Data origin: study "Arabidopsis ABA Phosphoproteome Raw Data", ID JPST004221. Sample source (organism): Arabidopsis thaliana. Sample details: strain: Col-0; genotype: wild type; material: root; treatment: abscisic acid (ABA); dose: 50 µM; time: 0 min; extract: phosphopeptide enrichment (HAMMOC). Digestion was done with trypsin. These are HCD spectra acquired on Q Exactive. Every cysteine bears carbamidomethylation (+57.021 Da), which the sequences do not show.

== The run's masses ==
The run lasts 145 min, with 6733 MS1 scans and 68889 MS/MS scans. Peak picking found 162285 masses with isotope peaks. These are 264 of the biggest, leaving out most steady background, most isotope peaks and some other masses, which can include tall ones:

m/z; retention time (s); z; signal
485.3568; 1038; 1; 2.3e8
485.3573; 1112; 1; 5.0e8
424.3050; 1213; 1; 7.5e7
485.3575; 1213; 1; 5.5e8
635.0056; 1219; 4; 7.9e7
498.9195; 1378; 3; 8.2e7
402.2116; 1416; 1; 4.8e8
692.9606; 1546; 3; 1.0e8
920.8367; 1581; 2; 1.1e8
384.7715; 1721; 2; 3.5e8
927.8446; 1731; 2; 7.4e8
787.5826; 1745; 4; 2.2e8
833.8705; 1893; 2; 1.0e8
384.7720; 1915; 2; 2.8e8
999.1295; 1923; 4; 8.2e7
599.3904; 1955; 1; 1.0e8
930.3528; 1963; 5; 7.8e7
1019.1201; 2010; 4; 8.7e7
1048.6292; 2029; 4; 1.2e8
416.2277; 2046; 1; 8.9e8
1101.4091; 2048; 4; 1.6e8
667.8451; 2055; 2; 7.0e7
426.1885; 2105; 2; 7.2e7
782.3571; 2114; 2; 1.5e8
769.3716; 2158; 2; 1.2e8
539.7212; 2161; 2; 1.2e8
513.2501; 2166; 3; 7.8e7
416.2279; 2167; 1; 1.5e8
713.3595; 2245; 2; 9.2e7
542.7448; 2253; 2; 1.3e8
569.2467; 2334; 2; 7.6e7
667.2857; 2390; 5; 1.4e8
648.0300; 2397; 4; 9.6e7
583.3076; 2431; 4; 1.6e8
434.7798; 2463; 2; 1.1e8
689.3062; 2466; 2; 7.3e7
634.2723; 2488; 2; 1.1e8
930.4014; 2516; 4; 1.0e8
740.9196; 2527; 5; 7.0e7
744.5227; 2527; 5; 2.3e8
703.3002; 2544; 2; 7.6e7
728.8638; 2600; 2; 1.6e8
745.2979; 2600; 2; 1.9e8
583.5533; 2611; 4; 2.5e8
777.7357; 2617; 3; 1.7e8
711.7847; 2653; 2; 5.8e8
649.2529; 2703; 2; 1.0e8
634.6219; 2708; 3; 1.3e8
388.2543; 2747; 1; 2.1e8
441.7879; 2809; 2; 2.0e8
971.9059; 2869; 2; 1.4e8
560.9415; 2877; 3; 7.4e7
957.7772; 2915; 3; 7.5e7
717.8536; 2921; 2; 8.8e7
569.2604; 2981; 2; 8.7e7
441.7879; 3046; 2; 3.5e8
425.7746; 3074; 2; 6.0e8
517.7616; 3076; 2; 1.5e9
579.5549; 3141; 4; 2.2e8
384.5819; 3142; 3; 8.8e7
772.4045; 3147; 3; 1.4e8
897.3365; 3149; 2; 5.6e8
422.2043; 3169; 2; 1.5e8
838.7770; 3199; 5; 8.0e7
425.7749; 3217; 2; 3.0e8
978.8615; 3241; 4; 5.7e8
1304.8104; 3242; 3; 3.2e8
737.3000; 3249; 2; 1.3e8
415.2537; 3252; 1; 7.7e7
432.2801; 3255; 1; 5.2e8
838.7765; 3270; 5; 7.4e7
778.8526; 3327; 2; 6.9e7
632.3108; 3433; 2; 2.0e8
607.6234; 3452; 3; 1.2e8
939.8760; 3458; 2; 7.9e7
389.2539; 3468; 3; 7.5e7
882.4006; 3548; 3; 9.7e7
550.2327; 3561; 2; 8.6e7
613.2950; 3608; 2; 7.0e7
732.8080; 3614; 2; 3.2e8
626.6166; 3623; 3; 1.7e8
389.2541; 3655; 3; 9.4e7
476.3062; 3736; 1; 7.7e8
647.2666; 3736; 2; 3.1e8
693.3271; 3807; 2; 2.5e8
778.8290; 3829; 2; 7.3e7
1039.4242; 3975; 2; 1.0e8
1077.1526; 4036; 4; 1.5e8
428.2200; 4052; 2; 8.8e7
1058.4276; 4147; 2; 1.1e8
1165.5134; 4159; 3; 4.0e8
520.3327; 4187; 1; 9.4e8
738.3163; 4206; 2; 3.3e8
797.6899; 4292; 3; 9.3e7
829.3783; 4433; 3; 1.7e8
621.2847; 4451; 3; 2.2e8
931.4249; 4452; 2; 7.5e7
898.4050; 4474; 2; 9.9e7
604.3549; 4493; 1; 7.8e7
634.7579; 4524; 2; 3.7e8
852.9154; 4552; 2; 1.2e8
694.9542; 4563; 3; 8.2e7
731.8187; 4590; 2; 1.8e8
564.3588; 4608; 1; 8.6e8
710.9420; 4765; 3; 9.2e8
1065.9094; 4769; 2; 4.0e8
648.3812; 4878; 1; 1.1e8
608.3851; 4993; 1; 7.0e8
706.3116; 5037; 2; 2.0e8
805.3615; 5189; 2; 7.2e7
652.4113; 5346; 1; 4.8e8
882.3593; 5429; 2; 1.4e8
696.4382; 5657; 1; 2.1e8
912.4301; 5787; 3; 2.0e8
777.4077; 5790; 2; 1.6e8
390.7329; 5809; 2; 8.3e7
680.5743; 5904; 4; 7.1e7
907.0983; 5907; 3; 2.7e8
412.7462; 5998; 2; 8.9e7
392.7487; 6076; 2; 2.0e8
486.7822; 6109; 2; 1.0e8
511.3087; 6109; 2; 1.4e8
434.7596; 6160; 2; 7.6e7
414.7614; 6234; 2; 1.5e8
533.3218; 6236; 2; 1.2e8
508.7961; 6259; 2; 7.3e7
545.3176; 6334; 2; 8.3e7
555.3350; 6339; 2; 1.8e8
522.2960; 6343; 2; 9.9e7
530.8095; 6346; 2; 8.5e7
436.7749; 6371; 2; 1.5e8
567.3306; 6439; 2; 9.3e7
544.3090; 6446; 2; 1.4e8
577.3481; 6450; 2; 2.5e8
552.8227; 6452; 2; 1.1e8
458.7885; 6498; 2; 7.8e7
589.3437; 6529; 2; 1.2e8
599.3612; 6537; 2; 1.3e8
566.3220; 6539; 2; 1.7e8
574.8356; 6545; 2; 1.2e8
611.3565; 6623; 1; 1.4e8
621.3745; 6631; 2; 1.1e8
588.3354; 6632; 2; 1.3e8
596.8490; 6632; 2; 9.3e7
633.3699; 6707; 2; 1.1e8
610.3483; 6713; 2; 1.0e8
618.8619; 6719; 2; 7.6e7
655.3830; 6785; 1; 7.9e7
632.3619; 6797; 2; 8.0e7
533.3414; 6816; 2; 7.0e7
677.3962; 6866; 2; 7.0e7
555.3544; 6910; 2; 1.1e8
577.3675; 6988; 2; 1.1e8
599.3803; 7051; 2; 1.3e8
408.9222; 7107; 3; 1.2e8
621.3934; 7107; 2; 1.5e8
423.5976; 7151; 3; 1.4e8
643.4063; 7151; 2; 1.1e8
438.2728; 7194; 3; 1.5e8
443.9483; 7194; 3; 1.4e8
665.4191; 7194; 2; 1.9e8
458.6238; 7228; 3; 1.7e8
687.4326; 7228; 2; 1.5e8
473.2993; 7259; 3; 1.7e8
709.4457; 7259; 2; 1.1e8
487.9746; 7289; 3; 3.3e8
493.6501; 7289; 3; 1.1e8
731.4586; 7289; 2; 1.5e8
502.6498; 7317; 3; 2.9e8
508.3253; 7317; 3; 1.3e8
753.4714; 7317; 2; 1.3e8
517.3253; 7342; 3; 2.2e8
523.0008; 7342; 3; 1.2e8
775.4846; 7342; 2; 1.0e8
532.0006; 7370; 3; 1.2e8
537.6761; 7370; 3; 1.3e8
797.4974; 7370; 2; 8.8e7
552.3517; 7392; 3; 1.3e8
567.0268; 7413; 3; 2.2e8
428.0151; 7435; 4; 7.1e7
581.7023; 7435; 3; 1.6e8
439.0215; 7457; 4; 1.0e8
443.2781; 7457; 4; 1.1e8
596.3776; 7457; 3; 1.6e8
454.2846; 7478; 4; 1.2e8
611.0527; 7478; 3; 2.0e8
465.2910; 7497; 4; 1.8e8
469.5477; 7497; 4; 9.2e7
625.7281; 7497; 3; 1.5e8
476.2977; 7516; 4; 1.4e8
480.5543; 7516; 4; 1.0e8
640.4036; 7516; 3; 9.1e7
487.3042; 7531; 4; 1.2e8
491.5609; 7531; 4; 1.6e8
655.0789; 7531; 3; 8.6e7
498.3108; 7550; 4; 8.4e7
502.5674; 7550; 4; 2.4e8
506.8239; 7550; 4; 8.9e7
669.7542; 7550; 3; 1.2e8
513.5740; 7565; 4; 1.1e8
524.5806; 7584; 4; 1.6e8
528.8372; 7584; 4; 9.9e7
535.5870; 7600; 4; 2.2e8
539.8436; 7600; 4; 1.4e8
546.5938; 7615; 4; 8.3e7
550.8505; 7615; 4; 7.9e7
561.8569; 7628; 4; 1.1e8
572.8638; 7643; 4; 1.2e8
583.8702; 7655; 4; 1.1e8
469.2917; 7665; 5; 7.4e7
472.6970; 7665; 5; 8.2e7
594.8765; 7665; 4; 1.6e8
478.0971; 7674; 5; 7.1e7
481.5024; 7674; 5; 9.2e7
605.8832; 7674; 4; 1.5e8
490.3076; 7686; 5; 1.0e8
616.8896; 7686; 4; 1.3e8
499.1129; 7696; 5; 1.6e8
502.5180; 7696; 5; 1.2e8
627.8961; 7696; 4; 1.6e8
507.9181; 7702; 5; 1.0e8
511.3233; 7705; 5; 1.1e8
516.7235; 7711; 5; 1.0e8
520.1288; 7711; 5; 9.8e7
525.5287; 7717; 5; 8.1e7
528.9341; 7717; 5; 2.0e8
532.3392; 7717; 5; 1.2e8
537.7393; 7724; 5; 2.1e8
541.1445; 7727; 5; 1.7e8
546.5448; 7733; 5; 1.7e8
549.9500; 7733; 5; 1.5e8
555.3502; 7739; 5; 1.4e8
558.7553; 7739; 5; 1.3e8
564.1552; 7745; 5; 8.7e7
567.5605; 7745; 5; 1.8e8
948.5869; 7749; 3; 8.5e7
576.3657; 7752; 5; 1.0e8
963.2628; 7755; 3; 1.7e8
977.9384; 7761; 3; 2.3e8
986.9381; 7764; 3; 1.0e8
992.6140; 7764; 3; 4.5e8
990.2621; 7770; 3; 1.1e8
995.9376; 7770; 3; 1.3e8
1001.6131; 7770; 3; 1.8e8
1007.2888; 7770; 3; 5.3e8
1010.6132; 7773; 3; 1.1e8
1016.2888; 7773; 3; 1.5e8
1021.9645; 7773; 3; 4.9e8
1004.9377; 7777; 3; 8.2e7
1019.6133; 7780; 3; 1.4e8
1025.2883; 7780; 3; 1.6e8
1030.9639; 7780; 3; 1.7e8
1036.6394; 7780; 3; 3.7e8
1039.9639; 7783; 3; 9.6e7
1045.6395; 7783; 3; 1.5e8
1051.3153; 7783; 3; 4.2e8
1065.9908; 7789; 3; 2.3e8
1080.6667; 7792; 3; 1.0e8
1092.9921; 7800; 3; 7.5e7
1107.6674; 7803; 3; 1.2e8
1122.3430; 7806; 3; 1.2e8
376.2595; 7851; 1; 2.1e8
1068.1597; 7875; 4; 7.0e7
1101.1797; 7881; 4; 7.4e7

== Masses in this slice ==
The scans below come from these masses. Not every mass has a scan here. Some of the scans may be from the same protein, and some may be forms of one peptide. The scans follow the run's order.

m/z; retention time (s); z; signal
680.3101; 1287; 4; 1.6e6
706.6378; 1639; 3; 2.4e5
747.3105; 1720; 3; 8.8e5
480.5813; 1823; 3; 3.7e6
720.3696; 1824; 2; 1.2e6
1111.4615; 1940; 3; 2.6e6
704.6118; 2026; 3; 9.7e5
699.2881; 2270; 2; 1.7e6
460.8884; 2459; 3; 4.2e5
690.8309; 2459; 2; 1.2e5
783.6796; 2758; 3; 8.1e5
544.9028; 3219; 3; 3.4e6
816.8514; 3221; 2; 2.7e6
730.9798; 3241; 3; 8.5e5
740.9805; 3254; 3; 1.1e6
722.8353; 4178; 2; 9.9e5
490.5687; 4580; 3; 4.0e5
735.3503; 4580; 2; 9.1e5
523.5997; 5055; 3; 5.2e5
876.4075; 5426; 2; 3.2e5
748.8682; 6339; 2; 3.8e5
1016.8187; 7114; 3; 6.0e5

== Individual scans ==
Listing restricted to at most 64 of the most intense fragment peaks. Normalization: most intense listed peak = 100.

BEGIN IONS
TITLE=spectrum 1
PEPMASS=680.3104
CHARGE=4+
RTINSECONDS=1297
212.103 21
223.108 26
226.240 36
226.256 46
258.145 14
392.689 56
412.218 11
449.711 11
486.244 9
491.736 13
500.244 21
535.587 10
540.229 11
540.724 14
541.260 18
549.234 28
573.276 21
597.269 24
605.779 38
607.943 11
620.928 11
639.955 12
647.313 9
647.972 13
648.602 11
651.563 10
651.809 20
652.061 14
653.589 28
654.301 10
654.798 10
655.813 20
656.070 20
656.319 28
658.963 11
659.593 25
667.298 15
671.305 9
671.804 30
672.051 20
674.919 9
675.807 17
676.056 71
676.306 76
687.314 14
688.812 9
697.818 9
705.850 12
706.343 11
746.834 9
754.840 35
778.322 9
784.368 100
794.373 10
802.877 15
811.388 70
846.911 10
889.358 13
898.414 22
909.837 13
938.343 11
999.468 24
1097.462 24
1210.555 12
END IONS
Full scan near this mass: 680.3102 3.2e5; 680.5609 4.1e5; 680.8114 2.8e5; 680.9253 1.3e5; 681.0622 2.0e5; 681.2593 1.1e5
What it could be: {"KES(ph)QKGNSSAPISNPNTNPNSSSHR": "possible, 60%", "KESQKGNS(ph)SAPISNPNTNPNSSSHR": "unlikely, 30%", "KESQKGNSS(ph)APISNPNTNPNSSSHR": "unlikely, 5%"}
The site of the modification is ambiguous.
Source protein: Uncharacterized protein At3g52710 (F3C22_110, Q9LXJ3)
Fragment matches (first sequence): {"y4": 486.244, "y5": 573.276, "y6": 687.314, "y7": 784.368, "y7++": 392.689, "y8": 898.414, "y8++": 449.711, "y9": 999.468, "y11": 1210.555, "y11++": 605.779, "y15++": 811.388, "y15+++": 541.260, "y16++": 846.911, "b2": 258.145, "b10": 1097.462, "b10++": 549.234, "b12++": 654.301, "b13++": 697.818, "b14++": 754.840, "y11-NH3++": 597.269, "y15-NH3++": 802.877, "b10-H3PO4++": 500.244, "b10-H2O++": 540.229, "b10-NH3++": 540.724, "b13-H2O++": 688.812, "b14-H3PO4++": 705.850, "precursor-H3PO4++++": 655.813, "precursor-H2O++++": 675.807, "precursor-NH3++++": 676.056, "int(NP)": 212.103, "int(PISN)": 412.218, "b12++ M+1": 654.798, "precursor-NH3++++ M+1": 676.306}

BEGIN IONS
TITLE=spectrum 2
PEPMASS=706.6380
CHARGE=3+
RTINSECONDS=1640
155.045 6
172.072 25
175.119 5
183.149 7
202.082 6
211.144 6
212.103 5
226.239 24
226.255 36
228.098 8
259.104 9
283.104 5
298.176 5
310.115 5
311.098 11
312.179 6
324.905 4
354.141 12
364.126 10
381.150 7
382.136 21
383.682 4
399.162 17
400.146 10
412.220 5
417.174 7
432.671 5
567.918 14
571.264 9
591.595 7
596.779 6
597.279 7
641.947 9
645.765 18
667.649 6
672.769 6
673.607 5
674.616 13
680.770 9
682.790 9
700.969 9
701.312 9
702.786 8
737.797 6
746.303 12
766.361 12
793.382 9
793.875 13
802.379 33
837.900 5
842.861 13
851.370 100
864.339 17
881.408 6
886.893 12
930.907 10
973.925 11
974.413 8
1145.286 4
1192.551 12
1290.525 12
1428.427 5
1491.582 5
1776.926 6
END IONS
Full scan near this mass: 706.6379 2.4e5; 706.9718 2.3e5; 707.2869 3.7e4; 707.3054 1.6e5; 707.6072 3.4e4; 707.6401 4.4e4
What it could be: {"GNSSAPISNPNTNPNSS(ph)SHR": "unlikely, 35%", "GNSSAPISNPNTNPNSSS(ph)HR": "unlikely, 35%", "GNSSAPISNPNTNPNS(ph)SSHR": "unlikely, 30%"}
The site of the modification is ambiguous.
Source protein: Uncharacterized protein At3g52710 (F3C22_110, Q9LXJ3)
Fragment matches (first sequence): {"y1": 175.119, "y2": 312.179, "y7": 864.339, "y7++": 432.671, "y11": 1290.525, "y11++": 645.765, "y12++": 702.786, "y13": 1491.582, "y13++": 746.303, "y15++": 851.370, "y16++": 886.893, "y18++": 973.925, "b2": 172.072, "b3": 259.104, "b5": 417.174, "y7-H3PO4": 766.361, "y7-H3PO4++": 383.682, "y11-H3PO4": 1192.551, "y11-H3PO4++": 596.779, "y13-NH3++": 737.797, "y15-H3PO4++": 802.379, "y15-NH3++": 842.861, "y16-H3PO4++": 837.900, "y17-H3PO4++": 881.408, "b2-NH3": 155.045, "b5-H2O": 399.162, "b5-NH3": 400.146, "precursor-NH3+++": 700.969, "int(PI-CO)": 183.149, "int(NS)": 202.082, "int(PI)": 211.144, "int(NP)": 212.103, "int(PIS)": 298.176, "int(PISN)": 412.220, "y11-H3PO4++ M+1": 597.279}

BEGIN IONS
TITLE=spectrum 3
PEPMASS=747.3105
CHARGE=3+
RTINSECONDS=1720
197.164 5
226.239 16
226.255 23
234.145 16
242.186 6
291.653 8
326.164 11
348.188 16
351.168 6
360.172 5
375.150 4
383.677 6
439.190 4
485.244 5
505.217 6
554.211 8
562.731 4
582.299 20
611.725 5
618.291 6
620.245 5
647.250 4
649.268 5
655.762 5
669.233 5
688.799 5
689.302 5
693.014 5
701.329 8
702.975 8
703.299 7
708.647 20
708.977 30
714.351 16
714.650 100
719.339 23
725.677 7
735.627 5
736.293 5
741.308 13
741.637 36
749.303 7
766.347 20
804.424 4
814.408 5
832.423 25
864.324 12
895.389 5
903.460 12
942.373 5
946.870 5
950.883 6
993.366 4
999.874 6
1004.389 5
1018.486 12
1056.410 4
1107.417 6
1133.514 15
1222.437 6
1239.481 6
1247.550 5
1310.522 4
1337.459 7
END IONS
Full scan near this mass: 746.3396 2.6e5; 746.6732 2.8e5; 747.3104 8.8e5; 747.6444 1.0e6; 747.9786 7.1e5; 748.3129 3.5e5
What it could be: {"KISCETLADDNEDS(ph)PHNSK": "confident, 99%"}
Source protein: Uncharacterized protein At3g52710 (F3C22_110, Q9LXJ3)
Fragment matches: {"y2": 234.145, "y3": 348.188, "y4": 485.244, "y5": 582.299, "y5++": 291.653, "y6": 749.303, "y6++": 375.150, "y7": 864.324, "y8": 993.366, "y9": 1107.417, "y9++": 554.211, "y10": 1222.437, "y10++": 611.725, "y11": 1337.459, "y11++": 669.233, "y17++": 999.874, "y18++": 1056.410, "b2": 242.186, "b5": 618.291, "b6": 719.339, "b6++": 360.172, "b7": 832.423, "b8": 903.460, "b9": 1018.486, "b10": 1133.514, "b11": 1247.550, "b12++": 688.799, "b16++": 946.870, "y6-H3PO4++": 326.164, "y7-H3PO4": 766.347, "y7-H3PO4++": 383.677, "y8-H3PO4": 895.389, "y9-H3PO4++": 505.217, "y10-H3PO4++": 562.731, "y11-H3PO4": 1239.481, "y11-H3PO4++": 620.245, "y12-H3PO4": 1310.522, "y12-H3PO4++": 655.762, "y17-H3PO4++": 950.883, "b6-H2O": 701.329, "b6-H2O++": 351.168, "b7-H2O": 814.408, "a7": 804.424, "precursor-H3PO4+++": 714.650, "precursor-H2O+++": 741.308, "precursor-NH3+++": 741.637, "b12++ M+1": 689.302}

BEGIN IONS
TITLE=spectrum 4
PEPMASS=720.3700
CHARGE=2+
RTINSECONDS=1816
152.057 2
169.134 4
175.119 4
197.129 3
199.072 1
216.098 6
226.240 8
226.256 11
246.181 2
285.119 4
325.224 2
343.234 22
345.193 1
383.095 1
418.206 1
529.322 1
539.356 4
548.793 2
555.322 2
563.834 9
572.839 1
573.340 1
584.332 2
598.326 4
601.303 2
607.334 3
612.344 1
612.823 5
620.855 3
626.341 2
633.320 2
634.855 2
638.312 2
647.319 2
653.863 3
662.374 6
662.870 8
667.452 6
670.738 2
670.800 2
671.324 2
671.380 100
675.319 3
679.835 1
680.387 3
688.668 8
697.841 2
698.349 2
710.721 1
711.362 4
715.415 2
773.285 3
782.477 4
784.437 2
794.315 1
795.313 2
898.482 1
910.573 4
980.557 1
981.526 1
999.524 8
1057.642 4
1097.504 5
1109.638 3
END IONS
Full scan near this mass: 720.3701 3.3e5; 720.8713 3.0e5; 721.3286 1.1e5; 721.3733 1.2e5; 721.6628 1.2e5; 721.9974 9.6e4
What it could be: {"TNS(ph)FKDKPVPVK": "confident, 99%"}
Source protein: Uncharacterized protein At3g52710 (F3C22_110, Q9LXJ3)
Fragment matches: {"y2": 246.181, "y3": 343.234, "y5": 539.356, "y6": 667.452, "y7": 782.477, "y8": 910.573, "y9": 1057.642, "y9++": 529.322, "y10++": 612.823, "b2": 216.098, "b3": 383.095, "b6": 773.285, "b9": 1097.504, "b11++": 647.319, "y3-H2O": 325.224, "y10-H3PO4++": 563.834, "y11-H3PO4++": 620.855, "b2-NH3": 199.072, "b3-H3PO4": 285.119, "b9-H3PO4": 999.524, "b10-H3PO4++": 548.793, "b11-H3PO4++": 598.326, "b11-H2O++": 638.312, "precursor-H3PO4++": 671.380, "precursor-H2O++": 711.362, "int(PV-CO)": 169.134, "int(PV)": 197.129}

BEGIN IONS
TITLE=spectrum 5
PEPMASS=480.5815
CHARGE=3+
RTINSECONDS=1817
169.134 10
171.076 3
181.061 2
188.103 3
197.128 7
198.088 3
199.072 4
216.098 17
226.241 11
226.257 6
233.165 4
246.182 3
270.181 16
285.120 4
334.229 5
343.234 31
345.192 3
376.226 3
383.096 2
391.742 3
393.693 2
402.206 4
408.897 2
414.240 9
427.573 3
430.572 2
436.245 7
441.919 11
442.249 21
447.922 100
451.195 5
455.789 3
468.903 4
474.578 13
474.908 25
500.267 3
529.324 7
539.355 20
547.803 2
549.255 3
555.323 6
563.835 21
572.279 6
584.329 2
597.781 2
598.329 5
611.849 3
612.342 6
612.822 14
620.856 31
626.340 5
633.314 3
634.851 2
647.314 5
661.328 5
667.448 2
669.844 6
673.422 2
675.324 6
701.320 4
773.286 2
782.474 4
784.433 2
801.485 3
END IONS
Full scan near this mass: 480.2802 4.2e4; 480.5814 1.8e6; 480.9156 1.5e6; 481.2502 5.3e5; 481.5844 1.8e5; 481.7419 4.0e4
Same neutral mass as scan 4, at another charge and at about the same time. The peaks in common include scan 4's b11++, y2, y3, y5, y6, y7, y9++ and y10++.
What it could be: {"TNS(ph)FKDKPVPVK": "confident, 99%"}
Source protein: Uncharacterized protein At3g52710 (F3C22_110, Q9LXJ3)
Fragment matches: {"y2": 246.182, "y3": 343.234, "y5": 539.355, "y5++": 270.181, "y6": 667.448, "y6++": 334.229, "y7": 782.474, "y7++": 391.742, "y8++": 455.789, "y9++": 529.324, "y10++": 612.822, "y11++": 669.844, "b2": 216.098, "b3": 383.096, "b6": 773.286, "b7++": 451.195, "b9++": 549.255, "b10++": 597.781, "b11++": 647.314, "y10-H3PO4++": 563.835, "y11-H3PO4++": 620.856, "y11-NH3++": 661.328, "b2-H2O": 198.088, "b2-NH3": 199.072, "b3-H3PO4": 285.120, "b7-H3PO4++": 402.206, "b9-H3PO4++": 500.267, "b11-H3PO4++": 598.329, "a2": 188.103, "precursor-H3PO4+++": 447.922, "precursor-H2O+++": 474.578, "precursor-NH3+++": 474.908, "int(PV-CO)": 169.134, "int(PV)": 197.128}

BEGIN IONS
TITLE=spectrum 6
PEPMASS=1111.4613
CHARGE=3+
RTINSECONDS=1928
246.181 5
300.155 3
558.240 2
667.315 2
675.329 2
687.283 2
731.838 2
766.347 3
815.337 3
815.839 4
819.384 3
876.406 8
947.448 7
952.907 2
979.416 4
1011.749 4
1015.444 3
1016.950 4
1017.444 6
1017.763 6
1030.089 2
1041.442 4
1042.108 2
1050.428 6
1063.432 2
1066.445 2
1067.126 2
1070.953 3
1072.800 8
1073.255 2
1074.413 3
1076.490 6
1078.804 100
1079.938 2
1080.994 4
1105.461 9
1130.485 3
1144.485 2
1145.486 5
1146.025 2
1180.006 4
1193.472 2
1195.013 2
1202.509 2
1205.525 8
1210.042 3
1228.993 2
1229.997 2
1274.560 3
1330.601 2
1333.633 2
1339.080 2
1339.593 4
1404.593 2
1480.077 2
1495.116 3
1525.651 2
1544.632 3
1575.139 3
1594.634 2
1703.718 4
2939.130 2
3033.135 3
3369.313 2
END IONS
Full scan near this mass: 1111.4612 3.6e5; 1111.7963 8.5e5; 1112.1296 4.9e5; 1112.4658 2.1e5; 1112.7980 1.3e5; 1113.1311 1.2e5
What it could be: no reliable match

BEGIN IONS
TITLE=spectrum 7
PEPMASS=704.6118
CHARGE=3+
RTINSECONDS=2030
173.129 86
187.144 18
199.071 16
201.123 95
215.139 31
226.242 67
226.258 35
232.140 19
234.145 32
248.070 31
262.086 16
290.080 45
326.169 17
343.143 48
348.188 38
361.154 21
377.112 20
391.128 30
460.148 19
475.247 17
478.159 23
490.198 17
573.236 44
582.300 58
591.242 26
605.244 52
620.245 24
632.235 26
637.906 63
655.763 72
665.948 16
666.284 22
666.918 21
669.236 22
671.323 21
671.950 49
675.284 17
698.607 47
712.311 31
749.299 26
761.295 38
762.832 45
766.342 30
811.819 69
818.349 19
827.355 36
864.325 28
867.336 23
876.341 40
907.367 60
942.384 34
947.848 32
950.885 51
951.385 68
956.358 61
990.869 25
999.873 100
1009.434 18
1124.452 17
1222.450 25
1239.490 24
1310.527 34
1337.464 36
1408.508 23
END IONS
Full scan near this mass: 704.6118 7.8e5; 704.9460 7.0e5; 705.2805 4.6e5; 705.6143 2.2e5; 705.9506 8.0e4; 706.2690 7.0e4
Relative to scan 3, this peptide measures about 128.10 Da lighter. Shared peaks include that scan's y2, y3, y5, y6, y7, y11, y11++ and y17++. Shifted by that mass: scan 3's b5 to 490.198 (b4 here), b6 to 591.242 (b5 here).
What it could be: {"ISCETLADDNEDS(ph)PHNSK": "confident, 99%"}
Source protein: Uncharacterized protein At3g52710 (F3C22_110, Q9LXJ3)
Fragment matches: {"y2": 234.145, "y3": 348.188, "y5": 582.300, "y6": 749.299, "y7": 864.325, "y11": 1337.464, "y11++": 669.236, "y12": 1408.508, "y13++": 761.295, "y14++": 811.819, "y15++": 876.341, "y16++": 956.358, "y16+++": 637.906, "y17++": 999.873, "y17+++": 666.918, "b2": 201.123, "b3": 361.154, "b4": 490.198, "b5": 591.242, "y7-H3PO4": 766.342, "y9-H3PO4": 1009.434, "y10-H3PO4": 1124.452, "y11-H3PO4": 1239.490, "y11-H3PO4++": 620.245, "y12-H3PO4": 1310.527, "y12-H3PO4++": 655.763, "y13-H3PO4++": 712.311, "y14-H3PO4++": 762.832, "y15-H3PO4++": 827.355, "y15-H2O++": 867.336, "y16-H3PO4++": 907.367, "y16-NH3++": 947.848, "y17-H3PO4++": 950.885, "y17-H2O++": 990.869, "b3-H2O": 343.143, "b5-H2O": 573.236, "a2": 173.129, "precursor-H3PO4+++": 671.950, "precursor-H2O+++": 698.607, "int(TL-CO)": 187.144, "int(TL)": 215.139, "int(SC)": 248.070, "int(CE-CO)": 262.086, "int(CE)": 290.080, "int(SCE)": 377.112, "int(CET)": 391.128, "int(SCET)": 478.159, "y17-H3PO4++ M+1": 951.385}

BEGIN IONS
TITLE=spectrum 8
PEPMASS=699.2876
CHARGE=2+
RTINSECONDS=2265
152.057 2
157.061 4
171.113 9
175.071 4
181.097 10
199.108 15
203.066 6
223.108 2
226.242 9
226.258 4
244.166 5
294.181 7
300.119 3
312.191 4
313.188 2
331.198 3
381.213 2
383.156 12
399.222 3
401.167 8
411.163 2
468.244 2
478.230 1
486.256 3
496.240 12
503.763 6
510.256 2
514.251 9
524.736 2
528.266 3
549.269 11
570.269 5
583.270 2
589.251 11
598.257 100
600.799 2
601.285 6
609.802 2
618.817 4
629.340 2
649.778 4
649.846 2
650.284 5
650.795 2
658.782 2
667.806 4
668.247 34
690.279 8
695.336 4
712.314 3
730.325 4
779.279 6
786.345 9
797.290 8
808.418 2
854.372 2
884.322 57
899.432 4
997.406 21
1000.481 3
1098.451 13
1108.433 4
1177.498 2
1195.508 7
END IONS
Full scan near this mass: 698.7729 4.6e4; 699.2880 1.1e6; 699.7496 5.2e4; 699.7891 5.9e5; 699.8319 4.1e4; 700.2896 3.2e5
What it could be: {"SDPTLSEPCS(ph)PK": "confident, 99%"}
Source protein: Uncharacterized protein At3g52710 (F3C22_110, Q9LXJ3)
Fragment matches: {"y2": 244.166, "y3": 411.163, "y5": 668.247, "y6": 797.290, "y7": 884.322, "y8": 997.406, "y9": 1098.451, "y10": 1195.508, "y10++": 598.257, "b2": 203.066, "b3": 300.119, "b4": 401.167, "b5": 514.251, "b6": 601.285, "b7": 730.325, "y3-H3PO4": 313.188, "y5-H3PO4": 570.269, "y6-H2O": 779.279, "y7-H3PO4": 786.345, "y8-H3PO4": 899.432, "y9-H3PO4": 1000.481, "y10-H2O": 1177.498, "y10-H3PO4++": 549.269, "y10-H2O++": 589.251, "b4-H2O": 383.156, "b5-H2O": 496.240, "b6-H2O": 583.270, "b7-H2O": 712.314, "a2": 175.071, "a5": 486.256, "precursor-H2O++": 690.279, "int(PT-CO)": 171.113, "int(PT-H2O)": 181.097, "int(PT)": 199.108, "int(PTL-H2O)": 294.181, "int(PTL)": 312.191, "int(PTLS)": 399.222, "int(PTLSE)": 528.266}

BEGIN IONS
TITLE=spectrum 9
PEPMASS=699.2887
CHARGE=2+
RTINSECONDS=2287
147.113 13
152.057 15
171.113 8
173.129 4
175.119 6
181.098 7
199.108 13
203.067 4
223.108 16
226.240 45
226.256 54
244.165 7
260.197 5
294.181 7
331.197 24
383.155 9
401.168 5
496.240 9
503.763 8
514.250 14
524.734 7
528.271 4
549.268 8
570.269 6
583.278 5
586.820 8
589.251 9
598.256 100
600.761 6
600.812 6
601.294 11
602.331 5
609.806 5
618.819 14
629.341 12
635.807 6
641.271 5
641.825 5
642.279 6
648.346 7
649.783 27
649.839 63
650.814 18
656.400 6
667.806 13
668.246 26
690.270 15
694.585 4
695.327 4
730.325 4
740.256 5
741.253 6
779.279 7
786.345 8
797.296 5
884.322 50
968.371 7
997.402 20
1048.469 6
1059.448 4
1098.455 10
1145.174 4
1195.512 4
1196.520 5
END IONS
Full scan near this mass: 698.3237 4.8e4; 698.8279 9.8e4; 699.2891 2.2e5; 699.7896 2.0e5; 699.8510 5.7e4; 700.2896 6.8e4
The same precursor as scan 8 and at about the same time. Shared peaks include that scan's y2, y5, y6, y7, y8, y9, y10 and y10++.
What it could be: {"SDPTLSEPCS(ph)PK": "confident, 99%"}
Source protein: Uncharacterized protein At3g52710 (F3C22_110, Q9LXJ3)
Fragment matches: {"y1": 147.113, "y2": 244.165, "y5": 668.246, "y6": 797.296, "y7": 884.322, "y8": 997.402, "y9": 1098.455, "y10": 1195.512, "y10++": 598.256, "b2": 203.067, "b4": 401.168, "b5": 514.250, "b7": 730.325, "y5-H3PO4": 570.269, "y6-H2O": 779.279, "y7-H3PO4": 786.345, "y10-H3PO4++": 549.268, "y10-H2O++": 589.251, "b4-H2O": 383.155, "b5-H2O": 496.240, "b6-H2O": 583.278, "int(PT-CO)": 171.113, "int(PT-H2O)": 181.098, "int(PT)": 199.108, "y10 M+1": 1196.520}

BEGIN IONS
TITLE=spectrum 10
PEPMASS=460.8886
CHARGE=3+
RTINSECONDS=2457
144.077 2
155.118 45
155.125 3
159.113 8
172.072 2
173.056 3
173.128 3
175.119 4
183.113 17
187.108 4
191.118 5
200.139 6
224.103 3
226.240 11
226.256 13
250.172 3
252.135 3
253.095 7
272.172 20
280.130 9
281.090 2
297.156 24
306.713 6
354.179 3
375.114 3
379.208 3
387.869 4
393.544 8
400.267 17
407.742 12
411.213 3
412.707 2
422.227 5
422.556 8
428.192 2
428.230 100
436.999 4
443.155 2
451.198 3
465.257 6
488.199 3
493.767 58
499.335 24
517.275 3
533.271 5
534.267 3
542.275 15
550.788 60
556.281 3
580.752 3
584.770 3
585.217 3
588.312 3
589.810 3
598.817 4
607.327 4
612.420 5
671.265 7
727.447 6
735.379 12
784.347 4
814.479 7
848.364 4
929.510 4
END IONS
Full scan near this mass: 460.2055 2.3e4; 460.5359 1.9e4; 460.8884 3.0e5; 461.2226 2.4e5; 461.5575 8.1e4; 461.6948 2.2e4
What it could be: {"S(ph)LNGDSDIVKPR": "confident, 99%"}
Source protein: GDP-mannose 4,6 dehydratase 1 (GMD1, Q9SNY3)
Fragment matches: {"y1": 175.119, "y2": 272.172, "y3": 400.267, "y4": 499.335, "y4++": 250.172, "y5": 612.420, "y5++": 306.713, "y6": 727.447, "y7": 814.479, "y7++": 407.742, "y8": 929.510, "y8++": 465.257, "y9++": 493.767, "y10++": 550.788, "y11++": 607.327, "b2": 281.090, "y10-NH3++": 542.275, "y11-NH3++": 598.817, "b2-H3PO4": 183.113, "b3-H3PO4": 297.156, "b4-H3PO4": 354.179, "b7-H3PO4": 671.265, "b8-H3PO4": 784.347, "a2": 253.095, "precursor-H3PO4+++": 428.230, "int(NG-CO)": 144.077, "int(NG)": 172.072, "int(GD)": 173.056, "int(GDSD)": 375.114}

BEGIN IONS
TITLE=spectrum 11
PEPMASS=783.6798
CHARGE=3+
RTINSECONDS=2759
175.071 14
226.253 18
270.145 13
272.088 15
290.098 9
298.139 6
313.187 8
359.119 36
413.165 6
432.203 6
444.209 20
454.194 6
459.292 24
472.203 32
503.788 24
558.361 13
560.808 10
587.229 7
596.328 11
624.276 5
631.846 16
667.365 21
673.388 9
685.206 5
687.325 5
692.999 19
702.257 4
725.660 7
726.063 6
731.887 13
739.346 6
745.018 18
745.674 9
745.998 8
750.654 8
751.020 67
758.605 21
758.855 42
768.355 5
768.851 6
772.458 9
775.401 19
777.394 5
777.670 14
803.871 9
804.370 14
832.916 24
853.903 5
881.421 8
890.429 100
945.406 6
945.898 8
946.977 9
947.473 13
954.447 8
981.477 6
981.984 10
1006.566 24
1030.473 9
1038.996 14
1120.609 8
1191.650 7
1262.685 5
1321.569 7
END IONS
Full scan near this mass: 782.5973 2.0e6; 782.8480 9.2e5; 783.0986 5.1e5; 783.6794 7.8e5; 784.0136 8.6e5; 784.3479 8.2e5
What it could be: {"SSDS(ph)IDDSEAAANPHVDVPSKK": "confident, 99%"}
Source protein: At2g44720/F16B22.21 (At2g44710, Q8RWQ1)
Fragment matches: {"y4": 459.292, "y5": 558.361, "y6": 673.388, "y7": 772.458, "y9": 1006.566, "y9++": 503.788, "y10": 1120.609, "y10++": 560.808, "y11": 1191.650, "y11++": 596.328, "y12": 1262.685, "y12++": 631.846, "y13++": 667.365, "y14++": 731.887, "y15++": 775.401, "y16++": 832.916, "y17++": 890.429, "y18++": 946.977, "y19++": 1030.473, "y20+++": 725.660, "b2": 175.071, "b3": 290.098, "b6": 685.206, "y17-H2O++": 881.421, "y19-H3PO4++": 981.477, "y20-H3PO4++": 1038.996, "b3-H2O": 272.088, "b4-H3PO4": 359.119, "b5-H3PO4": 472.203, "b6-H3PO4": 587.229, "b7-H3PO4": 702.257, "b19-H3PO4++": 945.406, "precursor-H3PO4+++": 751.020, "precursor-H2O+++": 777.670, "int(PSK)": 313.187, "y18++ M+1": 947.473, "y19-H3PO4++ M+1": 981.984}

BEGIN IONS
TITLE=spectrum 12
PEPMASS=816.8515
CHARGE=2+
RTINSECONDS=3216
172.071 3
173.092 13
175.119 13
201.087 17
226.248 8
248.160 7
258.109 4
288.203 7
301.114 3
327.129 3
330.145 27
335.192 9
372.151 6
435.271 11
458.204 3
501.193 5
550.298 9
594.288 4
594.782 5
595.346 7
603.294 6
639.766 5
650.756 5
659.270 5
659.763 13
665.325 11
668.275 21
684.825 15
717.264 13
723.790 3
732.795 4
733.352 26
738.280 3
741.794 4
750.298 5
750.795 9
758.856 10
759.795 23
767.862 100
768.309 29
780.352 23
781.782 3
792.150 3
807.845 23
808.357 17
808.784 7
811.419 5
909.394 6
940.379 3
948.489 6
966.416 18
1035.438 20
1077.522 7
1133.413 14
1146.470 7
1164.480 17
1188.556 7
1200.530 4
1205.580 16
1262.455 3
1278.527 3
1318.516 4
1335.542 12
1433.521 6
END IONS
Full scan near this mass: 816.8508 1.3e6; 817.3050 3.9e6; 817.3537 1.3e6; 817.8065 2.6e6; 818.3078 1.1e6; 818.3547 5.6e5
What it could be: {"S(ph)PYQEHTDFLSTK": "confident, 99%"}
Source protein: Small ribosomal subunit protein uS5y/uS5u/uS5v (RPS2B, Q93VB8) (or a close relative)
Fragment matches: {"y2": 248.160, "y3": 335.192, "y5": 595.346, "y7": 811.419, "y9": 1077.522, "y10": 1205.580, "y10++": 603.294, "y11++": 684.825, "y12++": 733.352, "y10-NH3": 1188.556, "y10-H2O++": 594.288, "y10-NH3++": 594.782, "b3-H3PO4": 330.145, "b4-H3PO4": 458.204, "b8-H3PO4": 940.379, "b10-H3PO4": 1200.530, "precursor-H3PO4++": 767.862, "precursor-H2O++": 807.845}

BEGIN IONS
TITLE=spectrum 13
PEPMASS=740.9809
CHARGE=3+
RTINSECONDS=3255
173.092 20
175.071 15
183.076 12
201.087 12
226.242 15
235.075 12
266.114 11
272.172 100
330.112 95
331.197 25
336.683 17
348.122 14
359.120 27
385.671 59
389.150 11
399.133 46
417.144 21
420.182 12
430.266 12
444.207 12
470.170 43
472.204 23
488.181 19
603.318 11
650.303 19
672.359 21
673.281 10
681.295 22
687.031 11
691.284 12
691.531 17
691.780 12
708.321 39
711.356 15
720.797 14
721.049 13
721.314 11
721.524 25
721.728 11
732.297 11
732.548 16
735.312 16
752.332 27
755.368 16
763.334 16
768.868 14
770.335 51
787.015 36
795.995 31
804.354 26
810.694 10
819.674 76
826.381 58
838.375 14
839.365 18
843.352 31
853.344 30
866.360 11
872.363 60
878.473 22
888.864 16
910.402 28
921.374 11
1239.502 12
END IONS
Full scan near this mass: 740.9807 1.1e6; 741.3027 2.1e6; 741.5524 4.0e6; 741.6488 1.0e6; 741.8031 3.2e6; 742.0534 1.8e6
Relative to scan 11, this peptide measures about 128.10 Da lighter. The peaks in common include scan 11's b2. Moved by the same mass, divided by the ion's charge: scan 11's y4 to 331.197 (y3 here), y5 to 430.266 (y4 here), y9 to 878.473 (y8 here), y13++ to 603.318 (y12++ here), y15++ to 711.356 (y14++ here).
What it could be: {"SSDS(ph)IDDSEAAANPHVDVPSK": "possible, 60%", "S(ph)SDSIDDSEAAANPHVDVPSK": "unlikely, 25%", "SS(ph)DSIDDSEAAANPHVDVPSK": "unlikely, 5%"}
The site of the modification is ambiguous.
Source protein: At2g44720/F16B22.21 (At2g44710, Q8RWQ1)
Fragment matches (first sequence): {"y3": 331.197, "y4": 430.266, "y8": 878.473, "y12++": 603.318, "y14++": 711.356, "y15++": 768.868, "y16++": 826.381, "b2": 175.071, "b4-H3PO4": 359.120, "b5-H3PO4": 472.204, "precursor-H3PO4+++": 708.321, "precursor-NH3+++": 735.312}

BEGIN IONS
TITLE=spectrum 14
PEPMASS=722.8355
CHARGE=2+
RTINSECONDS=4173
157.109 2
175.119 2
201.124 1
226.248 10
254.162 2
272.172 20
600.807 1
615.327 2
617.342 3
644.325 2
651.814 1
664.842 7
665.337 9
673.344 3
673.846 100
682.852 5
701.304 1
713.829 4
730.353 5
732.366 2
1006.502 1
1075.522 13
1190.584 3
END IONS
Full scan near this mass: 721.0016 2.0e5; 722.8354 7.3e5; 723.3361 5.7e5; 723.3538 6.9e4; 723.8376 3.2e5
What it could be: {"RPFVDDLYS(ph)PR": "confident, 99%"}
Source protein: At2g44720/F16B22.21 (At2g44710, Q8RWQ1)
Fragment matches: {"y1": 175.119, "y2": 272.172, "b2": 254.162, "b5": 615.327, "b6": 730.353, "b8": 1006.502, "y1-H2O": 157.109, "y5-H3PO4": 617.342, "y6-H3PO4": 732.366, "y10-H3PO4": 1190.584, "b9-H3PO4": 1075.522, "precursor-H3PO4++": 673.846, "precursor-H2O++": 713.829}

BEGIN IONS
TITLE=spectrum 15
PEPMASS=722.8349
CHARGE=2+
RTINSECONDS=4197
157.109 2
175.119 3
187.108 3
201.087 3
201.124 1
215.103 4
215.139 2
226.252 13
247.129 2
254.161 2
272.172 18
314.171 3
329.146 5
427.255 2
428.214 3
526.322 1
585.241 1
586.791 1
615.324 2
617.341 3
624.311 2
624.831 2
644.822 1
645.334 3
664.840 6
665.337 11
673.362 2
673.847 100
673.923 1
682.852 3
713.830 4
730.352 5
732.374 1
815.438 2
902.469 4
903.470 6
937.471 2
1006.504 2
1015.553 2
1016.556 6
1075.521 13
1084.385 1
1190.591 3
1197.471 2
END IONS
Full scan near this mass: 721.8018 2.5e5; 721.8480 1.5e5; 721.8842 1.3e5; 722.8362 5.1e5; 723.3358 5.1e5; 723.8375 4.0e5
The same precursor as scan 14 and at about the same time. The peaks in common include scan 14's b2, b5, b6, b8, y1 and y2.
What it could be: {"RPFVDDLYS(ph)PR": "confident, 99%"}
Source protein: At2g44720/F16B22.21 (At2g44710, Q8RWQ1)
Fragment matches: {"y1": 175.119, "y2": 272.172, "b2": 254.161, "b5": 615.324, "b6": 730.352, "b8": 1006.504, "y1-H2O": 157.109, "y5-H3PO4": 617.341, "y6-H3PO4": 732.374, "y10-H3PO4": 1190.591, "b9-H3PO4": 1075.521, "b10-H3PO4++": 586.791, "precursor-H3PO4++": 673.847, "precursor-H2O++": 713.830, "int(VD-CO)": 187.108, "int(VD)": 215.103}

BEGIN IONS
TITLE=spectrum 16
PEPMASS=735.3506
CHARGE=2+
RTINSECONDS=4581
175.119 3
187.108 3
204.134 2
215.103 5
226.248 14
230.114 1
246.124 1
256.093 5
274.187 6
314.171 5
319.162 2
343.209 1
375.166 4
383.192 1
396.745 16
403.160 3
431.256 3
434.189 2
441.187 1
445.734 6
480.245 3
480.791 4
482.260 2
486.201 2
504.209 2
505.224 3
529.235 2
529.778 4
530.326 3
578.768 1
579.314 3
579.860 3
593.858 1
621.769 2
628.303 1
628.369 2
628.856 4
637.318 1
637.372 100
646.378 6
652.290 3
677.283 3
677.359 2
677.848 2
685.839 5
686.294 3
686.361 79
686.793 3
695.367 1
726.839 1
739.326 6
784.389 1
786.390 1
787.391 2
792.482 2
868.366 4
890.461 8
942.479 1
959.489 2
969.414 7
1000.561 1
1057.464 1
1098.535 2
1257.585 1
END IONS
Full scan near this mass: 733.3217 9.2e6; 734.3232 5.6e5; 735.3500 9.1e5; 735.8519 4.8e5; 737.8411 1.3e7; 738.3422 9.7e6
What it could be: {"DVVVS(ph)PPRVS(ph)VR": "confident, 99%"}
Source protein: Uncharacterized protein At3g52710 (F3C22_110, Q9LXJ3)
Fragment matches: {"y1": 175.119, "y2": 274.187, "y3": 441.187, "y7": 890.461, "y7++": 445.734, "y8": 1057.464, "y8++": 529.235, "y9++": 578.768, "y10++": 628.303, "b2": 215.103, "b3": 314.171, "y3-H3PO4": 343.209, "y7-H3PO4": 792.482, "y7-H3PO4++": 396.745, "y8-H3PO4": 959.489, "y8-H3PO4++": 480.245, "y9-H3PO4++": 529.778, "b5-H3PO4": 482.260, "b6-H3PO4": 579.314, "b10-H3PO4": 1098.535, "a2": 187.108, "precursor-H3PO4++": 686.361, "precursor-NH3++": 726.839}

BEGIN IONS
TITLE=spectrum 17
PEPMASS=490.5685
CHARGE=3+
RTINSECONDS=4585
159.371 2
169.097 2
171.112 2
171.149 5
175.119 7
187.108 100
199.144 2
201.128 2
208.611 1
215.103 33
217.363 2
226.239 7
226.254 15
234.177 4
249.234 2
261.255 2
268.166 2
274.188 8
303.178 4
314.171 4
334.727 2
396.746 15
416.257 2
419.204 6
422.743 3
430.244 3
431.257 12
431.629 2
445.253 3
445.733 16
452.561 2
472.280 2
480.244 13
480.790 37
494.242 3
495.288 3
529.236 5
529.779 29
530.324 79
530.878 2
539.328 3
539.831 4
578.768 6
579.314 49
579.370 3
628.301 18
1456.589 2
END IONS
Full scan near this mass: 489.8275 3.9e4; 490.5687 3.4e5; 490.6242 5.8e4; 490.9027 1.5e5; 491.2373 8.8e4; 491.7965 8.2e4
The same neutral mass as scan 16, at another charge and at about the same time. Recurring here: that scan's b2, b3, y1, y2, y7++, y8++, y9++ and y10++.
What it could be: {"DVVVS(ph)PPRVS(ph)VR": "confident, 99%"}
Source protein: Uncharacterized protein At3g52710 (F3C22_110, Q9LXJ3)
Fragment matches: {"y1": 175.119, "y2": 274.188, "y7++": 445.733, "y8++": 529.236, "y9++": 578.768, "y10++": 628.301, "y10+++": 419.204, "b2": 215.103, "b3": 314.171, "y7-H3PO4++": 396.746, "y8-H3PO4++": 480.244, "y9-H3PO4++": 529.779, "b6-H3PO4": 579.314, "a2": 187.108, "int(VV-CO)": 171.149, "int(VV)": 199.144}

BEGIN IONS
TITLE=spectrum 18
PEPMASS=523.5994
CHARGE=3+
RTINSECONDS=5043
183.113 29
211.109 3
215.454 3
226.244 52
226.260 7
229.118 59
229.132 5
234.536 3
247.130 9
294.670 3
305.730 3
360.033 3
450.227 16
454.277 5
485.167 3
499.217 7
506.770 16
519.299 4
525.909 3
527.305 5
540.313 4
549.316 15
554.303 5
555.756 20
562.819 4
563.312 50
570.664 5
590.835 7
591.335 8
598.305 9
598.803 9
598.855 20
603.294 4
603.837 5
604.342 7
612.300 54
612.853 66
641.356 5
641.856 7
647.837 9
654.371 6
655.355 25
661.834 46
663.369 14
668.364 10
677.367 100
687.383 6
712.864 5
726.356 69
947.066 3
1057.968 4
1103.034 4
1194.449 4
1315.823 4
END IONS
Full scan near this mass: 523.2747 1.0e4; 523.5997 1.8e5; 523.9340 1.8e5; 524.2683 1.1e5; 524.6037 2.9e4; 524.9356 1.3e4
What it could be: {"FT(ph)SGRRPDLLVEV": "likely, 75%", "FTS(ph)GRRPDLLVEV": "unlikely, 25%"}
The site of the modification is ambiguous.
Source protein: Uncharacterized protein At3g52710 (F3C22_110, Q9LXJ3)
Fragment matches (first sequence): {"y2": 247.130, "y6": 687.383, "b8++": 499.217, "b9++": 555.756, "b10++": 612.300, "b11++": 661.834, "b12++": 726.356, "y2-H2O": 229.118, "y9-NH3++": 540.313, "b8-H3PO4++": 450.227, "b9-H3PO4++": 506.770, "b10-H3PO4++": 563.312, "b10-H2O++": 603.294, "b11-H3PO4++": 612.853, "b12-H3PO4++": 677.367}

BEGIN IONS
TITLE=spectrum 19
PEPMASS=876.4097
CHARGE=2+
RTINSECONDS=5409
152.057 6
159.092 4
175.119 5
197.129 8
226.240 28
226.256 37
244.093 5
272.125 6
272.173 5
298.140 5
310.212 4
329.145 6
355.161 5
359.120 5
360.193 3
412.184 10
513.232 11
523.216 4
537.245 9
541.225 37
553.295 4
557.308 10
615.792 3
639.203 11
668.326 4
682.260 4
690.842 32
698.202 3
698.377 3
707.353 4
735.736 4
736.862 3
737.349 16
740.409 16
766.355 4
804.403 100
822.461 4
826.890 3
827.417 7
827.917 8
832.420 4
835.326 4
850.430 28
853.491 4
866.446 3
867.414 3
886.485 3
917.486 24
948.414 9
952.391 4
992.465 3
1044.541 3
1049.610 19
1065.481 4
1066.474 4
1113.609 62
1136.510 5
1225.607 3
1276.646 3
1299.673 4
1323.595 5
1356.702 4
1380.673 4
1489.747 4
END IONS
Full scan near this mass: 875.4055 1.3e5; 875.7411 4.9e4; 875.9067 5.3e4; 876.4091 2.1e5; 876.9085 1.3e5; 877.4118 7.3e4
What it could be: {"S(ph)IDGGEPVLPGLGGM(ox)TR": "confident, 99%"}
Source protein: Uncharacterized protein At3g52710 (F3C22_110, Q9LXJ3)
Fragment matches: {"y1": 175.119, "y5": 537.245, "y7": 707.353, "y8": 804.403, "y9": 917.486, "y11": 1113.609, "y11++": 557.308, "y13": 1299.673, "y14": 1356.702, "b6": 639.203, "b8": 835.326, "b9": 948.414, "y8-CH4SO": 740.409, "y9-CH4SO": 853.491, "y11-CH4SO": 1049.610, "b3-H3PO4": 298.140, "b4-H3PO4": 355.161, "b5-H3PO4": 412.184, "b6-H3PO4": 541.225, "b8-H3PO4": 737.349, "b9-H3PO4": 850.430, "precursor-H3PO4++": 827.417, "int(PV)": 197.129, "int(GGE)": 244.093, "int(PVL)": 310.212, "int(DGGE)": 359.120, "precursor-H3PO4++ M+1": 827.917}

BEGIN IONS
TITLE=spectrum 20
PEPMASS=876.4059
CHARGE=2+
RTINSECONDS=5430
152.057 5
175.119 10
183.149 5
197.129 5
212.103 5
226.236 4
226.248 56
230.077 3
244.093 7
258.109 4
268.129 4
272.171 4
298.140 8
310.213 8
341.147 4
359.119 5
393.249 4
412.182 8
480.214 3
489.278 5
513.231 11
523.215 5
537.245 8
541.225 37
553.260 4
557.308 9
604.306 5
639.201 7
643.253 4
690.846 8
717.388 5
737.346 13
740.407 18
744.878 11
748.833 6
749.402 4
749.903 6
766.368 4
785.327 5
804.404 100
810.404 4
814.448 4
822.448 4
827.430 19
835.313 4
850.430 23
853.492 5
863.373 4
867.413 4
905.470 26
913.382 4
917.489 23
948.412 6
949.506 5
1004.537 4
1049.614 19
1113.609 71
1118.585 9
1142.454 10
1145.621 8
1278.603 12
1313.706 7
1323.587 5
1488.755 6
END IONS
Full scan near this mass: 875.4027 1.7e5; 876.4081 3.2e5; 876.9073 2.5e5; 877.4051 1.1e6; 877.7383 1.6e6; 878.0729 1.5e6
The same precursor as scan 19 and at about the same time. The peaks in common include that scan's b6, b9, y1, y5, y8, y9, y11 and y11++.
What it could be: {"S(ph)IDGGEPVLPGLGGM(ox)TR": "probable, 90%"}
Source protein: Uncharacterized protein At3g52710 (F3C22_110, Q9LXJ3)
Fragment matches: {"y1": 175.119, "y5": 537.245, "y8": 804.404, "y9": 917.489, "y11": 1113.609, "y11++": 557.308, "b6": 639.201, "b9": 948.412, "y8-CH4SO": 740.407, "y9-CH4SO": 853.492, "y11-CH4SO": 1049.614, "b3-H3PO4": 298.140, "b5-H3PO4": 412.182, "b6-H3PO4": 541.225, "b8-H3PO4": 737.346, "b9-H3PO4": 850.430, "int(PV)": 197.129, "int(GGE)": 244.093, "int(PVL)": 310.213, "int(GGEP)": 341.147, "int(DGGE)": 359.119}
Further peaks fit a co-eluting peptide: DNPGCVQQDQPLCNVTSLDLSNR/3 at m/z 877.40, with b2 230.077, y4 489.278, y5 604.306, b6 643.253, y6 717.388, y8 905.470, y9 1004.537, y10 1118.585, b10 1142.454, y13 1488.755

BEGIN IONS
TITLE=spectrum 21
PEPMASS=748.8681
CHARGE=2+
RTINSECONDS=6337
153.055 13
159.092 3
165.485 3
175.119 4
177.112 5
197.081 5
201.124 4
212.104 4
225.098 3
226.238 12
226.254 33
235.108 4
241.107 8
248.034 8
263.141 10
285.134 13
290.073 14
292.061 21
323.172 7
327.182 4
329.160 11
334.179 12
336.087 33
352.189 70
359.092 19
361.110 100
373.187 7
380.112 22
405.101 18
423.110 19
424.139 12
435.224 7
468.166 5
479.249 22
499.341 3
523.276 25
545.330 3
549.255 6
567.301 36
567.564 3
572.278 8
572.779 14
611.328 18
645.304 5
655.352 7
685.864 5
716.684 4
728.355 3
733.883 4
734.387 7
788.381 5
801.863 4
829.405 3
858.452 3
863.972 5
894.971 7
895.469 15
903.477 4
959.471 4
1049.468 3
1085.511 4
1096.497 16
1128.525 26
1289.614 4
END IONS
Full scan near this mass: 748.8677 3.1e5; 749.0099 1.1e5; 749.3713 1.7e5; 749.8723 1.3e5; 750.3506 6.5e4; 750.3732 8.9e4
What it could be: unassigned

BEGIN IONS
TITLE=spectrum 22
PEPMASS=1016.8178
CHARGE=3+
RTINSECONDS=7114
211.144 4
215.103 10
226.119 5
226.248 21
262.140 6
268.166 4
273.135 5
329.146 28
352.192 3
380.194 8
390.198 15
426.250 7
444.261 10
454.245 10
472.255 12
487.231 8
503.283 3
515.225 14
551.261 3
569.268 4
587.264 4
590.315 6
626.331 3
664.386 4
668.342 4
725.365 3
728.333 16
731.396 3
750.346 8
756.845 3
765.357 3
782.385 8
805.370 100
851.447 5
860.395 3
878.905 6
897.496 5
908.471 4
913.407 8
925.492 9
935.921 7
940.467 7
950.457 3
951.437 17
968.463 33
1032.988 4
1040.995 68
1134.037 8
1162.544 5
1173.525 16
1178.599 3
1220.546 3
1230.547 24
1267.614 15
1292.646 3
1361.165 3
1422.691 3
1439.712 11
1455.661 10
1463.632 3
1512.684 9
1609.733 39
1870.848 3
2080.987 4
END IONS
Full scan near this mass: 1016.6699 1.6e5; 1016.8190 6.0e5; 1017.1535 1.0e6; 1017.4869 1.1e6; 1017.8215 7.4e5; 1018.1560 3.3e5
What it could be: {"DVNWPLGWPIGGFPGPQGPYYCSIGADK": "confident, 99%"}
Source protein: Glutamine synthetase cytosolic isozyme 1-2 (GLN1-2, Q8LCE1)
Fragment matches: {"y2": 262.140, "y4": 390.198, "y5": 503.283, "y6": 590.315, "y7": 750.346, "y8": 913.407, "y10": 1173.525, "y10++": 587.264, "y11": 1230.547, "y13": 1455.661, "y13++": 728.333, "y14": 1512.684, "y14++": 756.845, "y15": 1609.733, "y15++": 805.370, "y16++": 878.905, "y18": 1870.848, "y18++": 935.921, "y20": 2080.987, "y20++": 1040.995, "y21++": 1134.037, "y22++": 1162.544, "y24++": 1267.614, "b2": 215.103, "b3": 329.146, "b4": 515.225, "b6": 725.365, "b7": 782.385, "b8": 968.463, "b10": 1178.599, "b12": 1292.646, "b13": 1439.712, "b7-NH3": 765.357, "b8-H2O": 950.457, "b8-NH3": 951.437, "b13-NH3": 1422.691, "a4": 487.231, "a8": 940.467, "int(PL)": 211.144, "int(PQ)": 226.119, "int(PLG)": 268.166, "int(PGPQ)": 380.194, "int(WPLG)": 454.245, "int(PIGGF)": 472.255, "int(PLGWPI)": 664.386}

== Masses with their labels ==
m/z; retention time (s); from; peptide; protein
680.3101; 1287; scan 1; KES(ph)QKGNSSAPISNPNTNPNSSSHR (site uncertain); Uncharacterized protein At3g52710 (Q9LXJ3)
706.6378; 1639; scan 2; GNSSAPISNPNTNPNSS(ph)SHR (site uncertain); Uncharacterized protein At3g52710 (Q9LXJ3)
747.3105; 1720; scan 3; KISCETLADDNEDS(ph)PHNSK; Uncharacterized protein At3g52710 (Q9LXJ3)
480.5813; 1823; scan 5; TNS(ph)FKDKPVPVK; Uncharacterized protein At3g52710 (Q9LXJ3)
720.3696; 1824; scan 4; TNS(ph)FKDKPVPVK; Uncharacterized protein At3g52710 (Q9LXJ3)
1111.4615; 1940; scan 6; unlabelled; -
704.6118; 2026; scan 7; ISCETLADDNEDS(ph)PHNSK; Uncharacterized protein At3g52710 (Q9LXJ3)
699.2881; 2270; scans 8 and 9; SDPTLSEPCS(ph)PK; Uncharacterized protein At3g52710 (Q9LXJ3)
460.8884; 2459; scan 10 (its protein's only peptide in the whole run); S(ph)LNGDSDIVKPR; GMD1 (rests on one peptide)
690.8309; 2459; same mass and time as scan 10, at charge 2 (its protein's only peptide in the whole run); S(ph)LNGDSDIVKPR; GMD1 (rests on one peptide)
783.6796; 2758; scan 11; SSDS(ph)IDDSEAAANPHVDVPSKK; At2g44720/F16B22.21 (Q8RWQ1)
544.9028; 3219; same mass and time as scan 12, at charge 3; S(ph)PYQEHTDFLSTK; RPS2B (or a close relative)
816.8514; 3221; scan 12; S(ph)PYQEHTDFLSTK; RPS2B (or a close relative)
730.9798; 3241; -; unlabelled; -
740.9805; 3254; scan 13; SSDS(ph)IDDSEAAANPHVDVPSK (site uncertain); At2g44720/F16B22.21 (Q8RWQ1)
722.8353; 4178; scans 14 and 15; RPFVDDLYS(ph)PR; At2g44720/F16B22.21 (Q8RWQ1)
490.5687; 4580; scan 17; DVVVS(ph)PPRVS(ph)VR; Uncharacterized protein At3g52710 (Q9LXJ3)
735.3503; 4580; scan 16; DVVVS(ph)PPRVS(ph)VR; Uncharacterized protein At3g52710 (Q9LXJ3)
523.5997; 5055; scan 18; FT(ph)SGRRPDLLVEV (site uncertain); Uncharacterized protein At3g52710 (Q9LXJ3)
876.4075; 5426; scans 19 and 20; S(ph)IDGGEPVLPGLGGM(ox)TR; Uncharacterized protein At3g52710 (Q9LXJ3)
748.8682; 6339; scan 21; unlabelled; -
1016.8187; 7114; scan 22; DVNWPLGWPIGGFPGPQGPYYCSIGADK; GLN1-2

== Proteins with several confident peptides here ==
- Scans 1, 2, 3, 4, 5, 7, 8, 9, 16, 17, 18, 19 and 20: 9 peptides of Uncharacterized protein At3g52710 (F3C22_110, Q9LXJ3). These scans cover residues 16-34, 70-94, 141-152, 177-188, 220-231 and 260-289 of its 289 residues.
- Scans 11, 13, 14 and 15: 3 peptides of At2g44720/F16B22.21 (At2g44710, Q8RWQ1). These scans cover residues 73-94 and 649-659 of its 809 residues.